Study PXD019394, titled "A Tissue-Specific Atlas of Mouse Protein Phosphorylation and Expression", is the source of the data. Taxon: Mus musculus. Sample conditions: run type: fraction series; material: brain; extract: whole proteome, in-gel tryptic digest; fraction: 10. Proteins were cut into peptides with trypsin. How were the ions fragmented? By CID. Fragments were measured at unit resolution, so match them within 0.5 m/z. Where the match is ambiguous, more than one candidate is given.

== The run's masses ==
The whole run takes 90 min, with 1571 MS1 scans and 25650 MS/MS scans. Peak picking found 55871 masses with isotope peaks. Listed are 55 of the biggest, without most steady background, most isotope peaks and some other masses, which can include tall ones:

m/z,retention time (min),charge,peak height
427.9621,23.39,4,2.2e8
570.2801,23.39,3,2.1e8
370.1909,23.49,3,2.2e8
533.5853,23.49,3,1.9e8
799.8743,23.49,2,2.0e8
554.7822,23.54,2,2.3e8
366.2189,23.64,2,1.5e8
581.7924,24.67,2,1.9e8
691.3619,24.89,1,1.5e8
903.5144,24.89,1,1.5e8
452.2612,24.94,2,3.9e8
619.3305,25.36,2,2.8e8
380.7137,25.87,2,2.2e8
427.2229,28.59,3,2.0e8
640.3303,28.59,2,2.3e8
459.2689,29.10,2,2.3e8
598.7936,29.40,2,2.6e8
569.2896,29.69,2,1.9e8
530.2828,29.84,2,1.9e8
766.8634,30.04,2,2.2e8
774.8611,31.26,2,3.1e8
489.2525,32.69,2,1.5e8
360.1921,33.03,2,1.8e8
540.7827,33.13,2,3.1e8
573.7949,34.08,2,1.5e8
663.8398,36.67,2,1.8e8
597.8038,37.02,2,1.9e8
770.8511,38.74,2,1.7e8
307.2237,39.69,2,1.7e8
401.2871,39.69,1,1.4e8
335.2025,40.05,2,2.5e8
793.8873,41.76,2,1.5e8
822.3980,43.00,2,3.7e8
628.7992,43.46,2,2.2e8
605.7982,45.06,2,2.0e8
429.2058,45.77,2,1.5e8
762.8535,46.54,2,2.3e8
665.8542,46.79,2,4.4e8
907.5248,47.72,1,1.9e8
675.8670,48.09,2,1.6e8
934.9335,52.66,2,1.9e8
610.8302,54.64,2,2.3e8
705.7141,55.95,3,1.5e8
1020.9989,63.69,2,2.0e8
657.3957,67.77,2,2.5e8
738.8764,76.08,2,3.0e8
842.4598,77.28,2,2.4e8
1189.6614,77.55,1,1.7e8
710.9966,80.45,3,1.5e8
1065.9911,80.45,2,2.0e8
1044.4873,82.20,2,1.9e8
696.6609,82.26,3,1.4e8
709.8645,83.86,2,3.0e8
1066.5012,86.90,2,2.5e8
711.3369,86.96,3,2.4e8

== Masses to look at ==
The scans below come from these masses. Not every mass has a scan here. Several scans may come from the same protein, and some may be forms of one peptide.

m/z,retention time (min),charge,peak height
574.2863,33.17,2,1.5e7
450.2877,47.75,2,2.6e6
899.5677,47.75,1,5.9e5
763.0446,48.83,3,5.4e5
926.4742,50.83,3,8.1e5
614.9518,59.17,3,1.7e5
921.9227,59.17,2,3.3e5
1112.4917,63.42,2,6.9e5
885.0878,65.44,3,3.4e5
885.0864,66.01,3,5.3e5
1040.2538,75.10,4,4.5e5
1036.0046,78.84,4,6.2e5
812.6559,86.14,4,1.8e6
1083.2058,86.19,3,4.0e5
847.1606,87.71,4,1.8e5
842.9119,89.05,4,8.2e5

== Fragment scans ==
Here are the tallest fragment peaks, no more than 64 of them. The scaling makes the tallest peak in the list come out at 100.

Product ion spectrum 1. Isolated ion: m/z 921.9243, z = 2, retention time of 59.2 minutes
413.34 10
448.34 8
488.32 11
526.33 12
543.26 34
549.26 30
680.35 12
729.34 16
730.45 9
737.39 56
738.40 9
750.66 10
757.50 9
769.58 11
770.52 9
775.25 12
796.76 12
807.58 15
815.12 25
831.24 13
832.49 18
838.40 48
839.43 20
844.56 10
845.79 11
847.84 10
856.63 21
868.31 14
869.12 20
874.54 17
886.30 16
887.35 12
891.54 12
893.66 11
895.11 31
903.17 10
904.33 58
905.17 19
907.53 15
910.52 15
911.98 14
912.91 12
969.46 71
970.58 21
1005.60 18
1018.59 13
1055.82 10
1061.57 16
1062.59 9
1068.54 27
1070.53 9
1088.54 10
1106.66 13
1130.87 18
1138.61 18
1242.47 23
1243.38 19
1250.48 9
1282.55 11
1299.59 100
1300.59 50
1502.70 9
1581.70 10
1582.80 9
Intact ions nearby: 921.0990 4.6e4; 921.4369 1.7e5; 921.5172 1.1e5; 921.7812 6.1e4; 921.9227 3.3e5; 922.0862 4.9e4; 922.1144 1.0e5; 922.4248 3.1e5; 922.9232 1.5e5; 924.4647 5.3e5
Proposed peptide: ITESIGC[+71.0371]VMTGMTADSR
Posterior probability: 0.90
Close rivals: nothing close
Ions assigned:
- 413.34: b4-H2O
- 448.34: y4
- 526.33: b5-H2O
- 549.26: y5
- 680.35: y6
- 737.39: y7
- 738.40: y7 M+1
- 750.66: y14 2+
- 815.12: y15 2+
- 838.40: y8
- 839.43: y8 M+1
- 874.54: b8
- 969.46: y9
- 970.58: y9 M+1
- 1005.60: b9
- 1068.54: y10
- 1088.54: b10-H2O
- 1106.66: b10
- 1242.47: y11
- 1243.38: y11 M+1
- 1282.55: y12-NH3
- 1299.59: y12
- 1300.59: y12 M+1
- 1581.70: b15
- 1582.80: b15 M+1

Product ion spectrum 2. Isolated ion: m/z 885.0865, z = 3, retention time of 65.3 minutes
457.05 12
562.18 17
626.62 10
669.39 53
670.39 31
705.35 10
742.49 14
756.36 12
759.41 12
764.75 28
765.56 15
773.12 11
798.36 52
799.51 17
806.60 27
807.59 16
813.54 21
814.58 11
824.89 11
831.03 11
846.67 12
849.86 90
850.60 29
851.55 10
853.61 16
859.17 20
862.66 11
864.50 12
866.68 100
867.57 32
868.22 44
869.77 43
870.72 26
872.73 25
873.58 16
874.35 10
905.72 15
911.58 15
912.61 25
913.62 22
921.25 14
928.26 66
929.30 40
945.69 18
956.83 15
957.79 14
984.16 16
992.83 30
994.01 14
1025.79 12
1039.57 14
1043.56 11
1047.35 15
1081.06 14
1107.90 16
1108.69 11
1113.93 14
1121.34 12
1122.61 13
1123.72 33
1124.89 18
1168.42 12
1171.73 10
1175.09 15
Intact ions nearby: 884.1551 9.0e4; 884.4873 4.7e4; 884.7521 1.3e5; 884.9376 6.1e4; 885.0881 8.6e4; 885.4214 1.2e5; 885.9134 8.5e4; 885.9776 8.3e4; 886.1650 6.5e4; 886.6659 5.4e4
Proposed peptide: IEGGN[+0.9840]GNVATQ[+0.9840]QNSLEQLEPDYFK
Posterior probability: 0.25
Close rivals: IEGGN[+0.9840]GNVATQQNSLEQLEPDYFK as its M+1 isotope - 0.20; IEGGN[+0.9840]GNVATQQN[+0.9840]SLEQLEPDYFK - 0.15; IEGGN[+0.9840]GNVATQQ[+0.9840]NSLEQLEPDYFK - 0.10
Ions assigned, assuming the first:
- 669.39: y5
- 798.36: y6
- 799.51: y6 M+1
- 813.54: b9
- 814.58: b9 M+1
- 911.58: y7
- 921.25: y15 2+
- 928.26: b18 2+
- 956.83: y16 2+
- 992.83: b19 2+
- 1039.57: y8
- 1043.56: b11
- 1171.73: b22-H2O 2+ or b12

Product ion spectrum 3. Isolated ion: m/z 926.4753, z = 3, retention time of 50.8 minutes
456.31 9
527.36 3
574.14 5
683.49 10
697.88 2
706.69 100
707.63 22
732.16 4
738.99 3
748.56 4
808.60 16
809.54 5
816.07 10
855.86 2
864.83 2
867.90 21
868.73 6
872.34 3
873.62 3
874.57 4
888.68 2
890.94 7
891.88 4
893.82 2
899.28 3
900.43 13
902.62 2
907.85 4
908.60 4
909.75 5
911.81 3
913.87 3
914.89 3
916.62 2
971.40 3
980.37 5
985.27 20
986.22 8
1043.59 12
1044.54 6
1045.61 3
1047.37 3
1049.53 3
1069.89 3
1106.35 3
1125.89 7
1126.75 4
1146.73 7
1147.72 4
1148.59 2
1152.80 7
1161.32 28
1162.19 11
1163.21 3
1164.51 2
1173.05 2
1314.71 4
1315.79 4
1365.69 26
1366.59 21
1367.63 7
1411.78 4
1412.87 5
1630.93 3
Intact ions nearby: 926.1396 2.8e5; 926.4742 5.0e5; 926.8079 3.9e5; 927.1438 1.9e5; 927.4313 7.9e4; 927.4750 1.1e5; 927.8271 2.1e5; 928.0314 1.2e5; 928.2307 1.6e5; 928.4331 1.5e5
Proposed peptide: YSEATEHPGAPPQPPAPLQPALAPPSR as its M+1 isotope
Posterior probability: 0.75
Close rivals: YSEATEHPGAPPQ[+0.9840]PPAPLQPALAPPSR - 0.05; YSEATEHPGAPPQPPAPLQ[+0.9840]PALAPPSR - 0.05
Ions assigned, assuming the first:
- 456.31: y4
- 527.36: y5
- 683.49: b13 2+
- 706.69: y14 2+
- 808.60: y8
- 809.54: y8 M+1
- 816.07: b16 2+
- 867.90: y17 2+
- 985.27: b19 2+
- 1043.59: b10
- 1044.54: b10 M+1
- 1146.73: y11
- 1147.72: y11 M+1
- 1161.32: b23 2+
- 1365.69: b13
- 1366.59: b13 M+1
- 1411.78: y14
- 1630.93: b16

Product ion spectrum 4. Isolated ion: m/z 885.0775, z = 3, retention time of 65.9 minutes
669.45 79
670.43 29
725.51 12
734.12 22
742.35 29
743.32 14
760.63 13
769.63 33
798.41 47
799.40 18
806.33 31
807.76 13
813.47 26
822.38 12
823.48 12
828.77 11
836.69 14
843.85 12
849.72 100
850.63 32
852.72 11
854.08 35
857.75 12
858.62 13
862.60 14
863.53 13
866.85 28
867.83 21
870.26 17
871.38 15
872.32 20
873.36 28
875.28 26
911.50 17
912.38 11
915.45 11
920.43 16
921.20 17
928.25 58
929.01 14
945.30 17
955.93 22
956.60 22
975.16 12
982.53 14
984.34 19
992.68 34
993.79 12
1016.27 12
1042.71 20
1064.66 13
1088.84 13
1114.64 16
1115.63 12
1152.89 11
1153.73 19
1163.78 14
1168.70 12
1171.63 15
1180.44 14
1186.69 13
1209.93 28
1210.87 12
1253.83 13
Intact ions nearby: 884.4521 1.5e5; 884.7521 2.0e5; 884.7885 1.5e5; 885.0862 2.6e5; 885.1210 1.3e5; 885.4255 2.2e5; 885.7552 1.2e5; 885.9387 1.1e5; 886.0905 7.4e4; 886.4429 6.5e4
Proposed peptide: IEGGN[+0.9840]GNVATQQN[+0.9840]SLEQLEPDYFK
Posterior probability: 0.35
Close rivals: IEGGN[+0.9840]GN[+0.9840]VATQQNSLEQLEPDYFK - 0.20; IEGGN[+0.9840]GNVATQQ[+0.9840]NSLEQLEPDYFK - 0.15; IEGGN[+0.9840]GNVATQ[+0.9840]QNSLEQLEPDYFK - 0.05
Ions assigned, assuming the first:
- 669.45: y5
- 670.43: y5 M+1
- 742.35: b8 or y12 2+
- 798.41: y6
- 799.40: y6 M+1
- 806.33: y13 2+
- 813.47: b9
- 911.50: y7
- 912.38: y7 M+1
- 921.20: y15 2+
- 928.25: b18 2+
- 956.60: y16 2+
- 1168.70: y9

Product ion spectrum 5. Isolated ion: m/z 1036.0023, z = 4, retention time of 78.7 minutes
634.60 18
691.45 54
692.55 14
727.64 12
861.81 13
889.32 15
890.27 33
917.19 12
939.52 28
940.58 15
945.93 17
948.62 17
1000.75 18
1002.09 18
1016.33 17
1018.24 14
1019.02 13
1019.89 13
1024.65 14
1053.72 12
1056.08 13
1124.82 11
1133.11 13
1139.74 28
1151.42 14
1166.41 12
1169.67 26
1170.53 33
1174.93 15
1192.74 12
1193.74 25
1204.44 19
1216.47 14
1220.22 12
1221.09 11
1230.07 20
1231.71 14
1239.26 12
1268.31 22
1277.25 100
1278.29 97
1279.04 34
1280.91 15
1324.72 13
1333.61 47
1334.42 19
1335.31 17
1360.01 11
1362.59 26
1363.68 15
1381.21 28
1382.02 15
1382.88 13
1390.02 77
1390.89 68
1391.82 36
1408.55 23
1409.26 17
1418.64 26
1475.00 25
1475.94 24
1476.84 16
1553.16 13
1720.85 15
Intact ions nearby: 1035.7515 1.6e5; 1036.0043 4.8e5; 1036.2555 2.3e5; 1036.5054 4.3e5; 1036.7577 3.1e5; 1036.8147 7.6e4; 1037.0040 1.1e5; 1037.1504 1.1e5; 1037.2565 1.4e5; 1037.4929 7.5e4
Proposed peptide: IADISQVYTQN[+0.9840]AEMRPLGC[+57.0215]C[+57.0215]MILIGIDEEQGPQVYK
Posterior probability: 0.35
Close rivals: IADISQVYTQNAEMRPLGC[+57.0215]C[+57.0215]MILIGIDEEQGPQVYK as its M+1 isotope - 0.30; IADISQVYTQ[+0.9840]NAEMRPLGC[+57.0215]C[+57.0215]MILIGIDEEQGPQVYK - 0.15; IADISQVYTQNAEMR[+0.9840]PLGC[+57.0215]C[+57.0215]MILIGIDEEQGPQVYK - 0.05
Ions assigned, assuming the first:
- 634.60: y5
- 691.45: y6
- 692.55: y6 M+1
- 890.27: b8
- 917.19: y16 2+
- 948.62: y8
- 1192.74: y10
- 1268.31: b22-H2O 2+
- 1277.25: b22 2+
- 1324.72: b23-H2O 2+
- 1333.61: b23 2+
- 1362.59: y12
- 1363.68: y12 M+1
- 1381.21: b24-H2O 2+
- 1390.02: b24 2+
- 1418.64: y24 2+ or b25 2+

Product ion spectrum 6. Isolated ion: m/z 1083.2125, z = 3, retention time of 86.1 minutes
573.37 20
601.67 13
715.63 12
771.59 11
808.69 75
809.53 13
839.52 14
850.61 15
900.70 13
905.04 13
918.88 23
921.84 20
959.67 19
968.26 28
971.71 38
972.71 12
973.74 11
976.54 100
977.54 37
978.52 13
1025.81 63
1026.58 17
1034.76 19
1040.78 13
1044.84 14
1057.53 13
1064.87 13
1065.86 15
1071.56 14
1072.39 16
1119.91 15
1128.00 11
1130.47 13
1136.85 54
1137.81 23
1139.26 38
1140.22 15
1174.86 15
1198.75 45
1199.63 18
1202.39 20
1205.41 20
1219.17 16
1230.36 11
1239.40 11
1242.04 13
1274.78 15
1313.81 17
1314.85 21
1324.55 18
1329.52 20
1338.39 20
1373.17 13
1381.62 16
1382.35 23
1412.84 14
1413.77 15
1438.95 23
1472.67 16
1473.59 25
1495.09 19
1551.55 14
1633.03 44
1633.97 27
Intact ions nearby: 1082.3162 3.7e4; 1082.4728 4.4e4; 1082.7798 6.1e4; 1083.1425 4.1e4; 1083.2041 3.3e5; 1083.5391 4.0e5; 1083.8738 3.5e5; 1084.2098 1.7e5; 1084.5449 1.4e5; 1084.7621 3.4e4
Proposed peptide: FRPGDEHHPEVQADGYVDNLAEAVDLLLK
Posterior probability: 0.90
Close rivals: nothing close
Ions assigned:
- 573.37: b5
- 715.63: b12 2+
- 771.59: y7
- 808.69: b14 2+
- 839.52: b7
- 900.70: y8
- 921.84: b25 3+
- 968.26: b17 2+
- 971.71: y9
- 972.71: y9 M+1
- 976.54: b8
- 977.54: b8 M+1
- 1025.81: b18 2+
- 1136.85: y21 2+
- 1139.26: b20 2+
- 1174.86: b21 2+
- 1198.75: y11
- 1199.63: y11 M+1
- 1205.41: y22 2+
- 1230.36: b22-H2O 2+
- 1239.40: b22 2+
- 1274.78: b23 2+
- 1313.81: y12
- 1338.39: y24 2+
- 1381.62: b25 2+
- 1412.84: y13
- 1413.77: y13 M+1
- 1495.09: b27 2+
- 1551.55: b28 2+
- 1633.03: y15
- 1633.97: y15 M+1

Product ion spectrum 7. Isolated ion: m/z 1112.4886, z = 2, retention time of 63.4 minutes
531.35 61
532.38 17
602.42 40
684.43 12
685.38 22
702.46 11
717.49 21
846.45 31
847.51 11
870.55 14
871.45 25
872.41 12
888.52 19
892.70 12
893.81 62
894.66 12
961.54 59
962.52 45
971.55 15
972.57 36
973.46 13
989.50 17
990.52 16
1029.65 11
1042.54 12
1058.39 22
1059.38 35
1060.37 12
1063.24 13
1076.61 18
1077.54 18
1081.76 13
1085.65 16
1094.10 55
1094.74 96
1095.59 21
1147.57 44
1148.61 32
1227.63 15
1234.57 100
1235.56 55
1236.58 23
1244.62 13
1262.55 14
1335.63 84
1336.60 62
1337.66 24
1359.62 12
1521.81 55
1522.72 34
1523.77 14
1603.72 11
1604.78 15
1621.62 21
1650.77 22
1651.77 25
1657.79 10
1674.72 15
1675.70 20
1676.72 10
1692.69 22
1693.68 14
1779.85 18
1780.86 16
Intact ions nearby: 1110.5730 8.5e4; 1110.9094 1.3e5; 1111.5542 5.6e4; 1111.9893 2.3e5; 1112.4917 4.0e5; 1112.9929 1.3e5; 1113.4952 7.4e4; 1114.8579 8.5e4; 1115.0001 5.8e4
Proposed peptide: QTDVEEWTSWDEDAPTSVK as its M+1 isotope
Posterior probability: 0.90
Close rivals: nothing close
Ions assigned:
- 531.35: y5
- 532.38: y5 M+1
- 602.42: y6
- 684.43: b6-H2O
- 685.38: b6-NH3
- 702.46: b6
- 717.49: y7
- 846.45: y8
- 847.51: y8 M+1
- 871.45: b7-NH3
- 872.41: b7-NH3 M+1
- 888.52: b7
- 961.54: y9
- 962.52: y9 M+1
- 971.55: b8-H2O
- 989.50: b8
- 1058.39: b9-H2O
- 1076.61: b9
- 1147.57: y10
- 1148.61: y10 M+1
- 1234.57: y11
- 1235.56: y11 M+1
- 1244.62: b10-H2O
- 1262.55: b10
- 1335.63: y12
- 1336.60: y12 M+1
- 1359.62: b11-H2O
- 1521.81: y13
- 1522.72: y13 M+1
- 1603.72: b13-H2O
- 1621.62: b13
- 1650.77: y14
- 1651.77: y14 M+1
- 1674.72: b14-H2O
- 1675.70: b14-NH3
- 1676.72: b14-NH3 M+1
- 1692.69: b14
- 1693.68: b14 M+1
- 1779.85: y15
- 1780.86: y15 M+1

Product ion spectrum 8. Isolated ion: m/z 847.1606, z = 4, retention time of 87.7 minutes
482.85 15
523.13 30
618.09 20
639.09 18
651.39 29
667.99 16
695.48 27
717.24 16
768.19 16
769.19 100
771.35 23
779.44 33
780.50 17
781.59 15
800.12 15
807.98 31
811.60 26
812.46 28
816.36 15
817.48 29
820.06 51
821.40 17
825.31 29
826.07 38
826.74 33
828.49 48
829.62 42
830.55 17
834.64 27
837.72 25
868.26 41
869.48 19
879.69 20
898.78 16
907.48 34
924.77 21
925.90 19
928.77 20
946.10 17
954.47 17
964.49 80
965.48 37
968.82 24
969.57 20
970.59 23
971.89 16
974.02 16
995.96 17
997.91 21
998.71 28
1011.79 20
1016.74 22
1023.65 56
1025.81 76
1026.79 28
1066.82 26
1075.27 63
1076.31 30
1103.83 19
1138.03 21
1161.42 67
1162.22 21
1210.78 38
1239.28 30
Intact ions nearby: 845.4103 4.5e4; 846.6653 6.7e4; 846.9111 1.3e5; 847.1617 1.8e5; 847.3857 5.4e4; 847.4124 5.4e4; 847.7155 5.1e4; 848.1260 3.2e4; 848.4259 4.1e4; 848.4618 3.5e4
Proposed peptide: SALQAIGVEAHQAIM[+15.9949]IGDDIVGDVGGAQQC[+57.0215]GMR as its M+2 isotope
Posterior probability: 0.95
Close rivals: nothing close
Ions assigned:
- 482.85: y9 2+
- 639.09: b13 2+
- 651.39: y5
- 667.99: y13 2+
- 695.48: b14 2+
- 769.19: b15 2+
- 779.44: y6
- 780.50: y6 M+1
- 868.26: y17 2+
- 907.48: y8
- 924.77: y18 2+
- 964.49: y9
- 965.48: y9 M+1
- 1016.74: b20-H2O 2+
- 1025.81: b20 2+
- 1075.27: b21 2+
- 1103.83: b22 2+
- 1161.42: b23 2+
- 1210.78: b24 2+
- 1239.28: b25 2+

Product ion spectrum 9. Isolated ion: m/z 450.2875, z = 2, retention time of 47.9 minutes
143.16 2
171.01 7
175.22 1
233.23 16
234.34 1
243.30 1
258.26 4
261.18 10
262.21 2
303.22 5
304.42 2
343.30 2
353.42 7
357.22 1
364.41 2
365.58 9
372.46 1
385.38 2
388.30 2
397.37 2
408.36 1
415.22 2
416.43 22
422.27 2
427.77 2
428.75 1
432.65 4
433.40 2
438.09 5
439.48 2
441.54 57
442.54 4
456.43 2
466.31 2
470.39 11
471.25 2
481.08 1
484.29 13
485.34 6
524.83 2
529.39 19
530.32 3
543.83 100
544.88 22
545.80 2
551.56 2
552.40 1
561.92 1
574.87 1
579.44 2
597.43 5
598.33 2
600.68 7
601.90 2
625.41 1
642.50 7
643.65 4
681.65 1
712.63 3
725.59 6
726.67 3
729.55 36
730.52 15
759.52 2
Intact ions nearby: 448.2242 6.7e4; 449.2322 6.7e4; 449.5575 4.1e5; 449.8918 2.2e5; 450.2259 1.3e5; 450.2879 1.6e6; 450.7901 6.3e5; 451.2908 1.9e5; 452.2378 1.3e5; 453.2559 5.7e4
Proposed peptide: AVSLLLQR
Posterior probability: 0.99
Close rivals: nothing close
Ions assigned:
- 143.16: a2
- 171.01: b2
- 258.26: b3
- 303.22: y2
- 343.30: a4
- 353.42: b4-H2O
- 365.58: y6 2+
- 416.43: y3
- 441.54: parent-H2O 2+
- 466.31: b5-H2O
- 484.29: b5
- 529.39: y4
- 530.32: y4 M+1
- 579.44: b6-H2O
- 597.43: b6
- 598.33: b6 M+1
- 642.50: y5
- 725.59: b7
- 726.67: b7 M+1
- 729.55: y6
- 730.52: y6 M+1

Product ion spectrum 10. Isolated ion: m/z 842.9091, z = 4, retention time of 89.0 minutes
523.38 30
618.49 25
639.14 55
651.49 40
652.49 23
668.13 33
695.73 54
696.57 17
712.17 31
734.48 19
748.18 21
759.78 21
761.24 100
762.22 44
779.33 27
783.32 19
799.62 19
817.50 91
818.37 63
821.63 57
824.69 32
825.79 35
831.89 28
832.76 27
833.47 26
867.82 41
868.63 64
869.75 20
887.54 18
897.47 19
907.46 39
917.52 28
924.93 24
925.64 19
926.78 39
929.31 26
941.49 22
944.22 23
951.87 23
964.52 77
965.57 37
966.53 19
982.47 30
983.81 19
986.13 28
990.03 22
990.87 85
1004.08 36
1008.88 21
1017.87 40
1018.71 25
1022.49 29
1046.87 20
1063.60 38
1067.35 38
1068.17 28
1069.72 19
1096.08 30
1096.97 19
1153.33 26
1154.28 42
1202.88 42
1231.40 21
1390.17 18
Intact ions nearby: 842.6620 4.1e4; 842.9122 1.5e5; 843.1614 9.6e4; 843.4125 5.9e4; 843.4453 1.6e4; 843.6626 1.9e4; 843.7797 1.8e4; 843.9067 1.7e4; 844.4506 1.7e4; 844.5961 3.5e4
Proposed peptide: SALQ[+0.9840]AIGVEAHQAIMIGDDIVGDVGGAQQC[+57.0215]GMR
Posterior probability: 0.45
Close rivals: SALQAIGVEAHQ[+0.9840]AIMIGDDIVGDVGGAQQC[+57.0215]GMR - 0.20; SALQAIGVEAHQAIMIGDDIVGDVGGAQQC[+57.0215]GMR as its M+1 isotope - 0.20
Ions assigned, assuming the first:
- 523.38: y4
- 618.49: y12 2+
- 651.49: y5
- 668.13: y13 2+
- 779.33: y6
- 833.47: y7-NH3
- 867.82: y17 2+
- 907.46: y8
- 941.49: b10
- 964.52: y9
- 965.57: y9 M+1
- 990.03: y19 2+
- 1046.87: y20 2+
- 1063.60: y10
- 1096.08: b22 2+

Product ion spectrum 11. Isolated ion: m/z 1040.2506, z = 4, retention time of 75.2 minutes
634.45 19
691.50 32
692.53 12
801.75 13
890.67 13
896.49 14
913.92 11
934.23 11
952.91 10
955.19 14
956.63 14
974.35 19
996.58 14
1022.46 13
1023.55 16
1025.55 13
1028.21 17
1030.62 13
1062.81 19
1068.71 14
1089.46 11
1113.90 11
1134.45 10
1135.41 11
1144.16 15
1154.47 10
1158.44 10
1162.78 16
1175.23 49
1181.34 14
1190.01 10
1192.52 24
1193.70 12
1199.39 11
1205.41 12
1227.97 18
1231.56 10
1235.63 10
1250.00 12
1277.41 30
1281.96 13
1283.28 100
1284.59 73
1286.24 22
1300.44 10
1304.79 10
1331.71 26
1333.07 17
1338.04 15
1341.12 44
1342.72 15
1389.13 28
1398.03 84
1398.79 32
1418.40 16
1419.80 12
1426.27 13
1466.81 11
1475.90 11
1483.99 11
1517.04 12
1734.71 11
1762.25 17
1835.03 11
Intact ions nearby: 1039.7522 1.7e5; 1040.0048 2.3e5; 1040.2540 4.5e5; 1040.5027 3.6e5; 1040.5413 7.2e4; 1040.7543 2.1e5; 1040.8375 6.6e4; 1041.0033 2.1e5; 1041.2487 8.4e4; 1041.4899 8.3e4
Proposed peptide: IADISQVYTQNAEMRPLGC[+57.0215]C[+57.0215]M[+15.9949]ILIGIDEEQGPQVYK as its M+2 isotope
Posterior probability: 0.50
Close rivals: IADISQVYTQNAEM[+15.9949]RPLGC[+57.0215]C[+57.0215]MILIGIDEEQGPQVYK as its M+2 isotope - 0.35
Ions assigned, assuming the first:
- 634.45: y5
- 691.50: y6
- 692.53: y6 M+1
- 890.67: b8
- 1113.90: y19 2+
- 1144.16: y29 3+
- 1154.47: b20 2+
- 1192.52: y10
- 1193.70: y10 M+1
- 1227.97: b21 2+
- 1284.59: b22 2+
- 1304.79: b12
- 1341.12: b23 2+
- 1398.03: b24 2+
- 1426.27: b25 2+
- 1475.90: y13
- 1762.25: b31 2+

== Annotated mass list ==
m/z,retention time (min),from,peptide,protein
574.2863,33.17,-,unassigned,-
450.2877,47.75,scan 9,AVSLLLQR,Acbd6
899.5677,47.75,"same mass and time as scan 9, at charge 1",AVSLLLQR,Acbd6
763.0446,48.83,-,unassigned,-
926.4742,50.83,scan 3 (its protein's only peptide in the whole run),YSEATEHPGAPPQPPAPLQPALAPPSR as its M+1 isotope (modification uncertain),Map6 (rests on one peptide)
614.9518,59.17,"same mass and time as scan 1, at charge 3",ITESIGC[+71.0371]VMTGMTADSR,Psma6
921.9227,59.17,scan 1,ITESIGC[+71.0371]VMTGMTADSR,Psma6
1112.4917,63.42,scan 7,QTDVEEWTSWDEDAPTSVK as its M+1 isotope,Ebag9
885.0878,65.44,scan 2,IEGGN[+0.9840]GNVATQ[+0.9840]QNSLEQLEPDYFK (only a guess),"Ebag9, if the peptide is right"
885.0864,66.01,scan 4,IEGGN[+0.9840]GNVATQQN[+0.9840]SLEQLEPDYFK (only a guess),"Ebag9, if the peptide is right"
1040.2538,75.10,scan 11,IADISQVYTQNAEMRPLGC[+57.0215]C[+57.0215]M[+15.9949]ILIGIDEEQGPQVYK as its M+2 isotope (site uncertain),Psma6
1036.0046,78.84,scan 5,IADISQVYTQN[+0.9840]AEMRPLGC[+57.0215]C[+57.0215]MILIGIDEEQGPQVYK (modification uncertain),Psma6
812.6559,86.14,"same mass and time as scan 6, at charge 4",FRPGDEHHPEVQADGYVDNLAEAVDLLLK,Lhpp
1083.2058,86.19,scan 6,FRPGDEHHPEVQADGYVDNLAEAVDLLLK,Lhpp
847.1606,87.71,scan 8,SALQAIGVEAHQAIM[+15.9949]IGDDIVGDVGGAQQC[+57.0215]GMR as its M+2 isotope,Lhpp
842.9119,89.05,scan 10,SALQ[+0.9840]AIGVEAHQAIMIGDDIVGDVGGAQQC[+57.0215]GMR (modification uncertain),Lhpp

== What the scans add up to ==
- Scans 1, 5 and 11: 2 peptides of Proteasome subunit alpha type-6 (Psma6, Q9QUM9). These scans cover residues 72-88 and 118-153 of its 246 residues.
- Scans 6, 8 and 10: 2 peptides of Phospholysine phosphohistidine inorganic pyrophosphate phosphatase (Lhpp, Q9D7I5). These scans cover residues 197-229 and 238-266 of its 270 residues.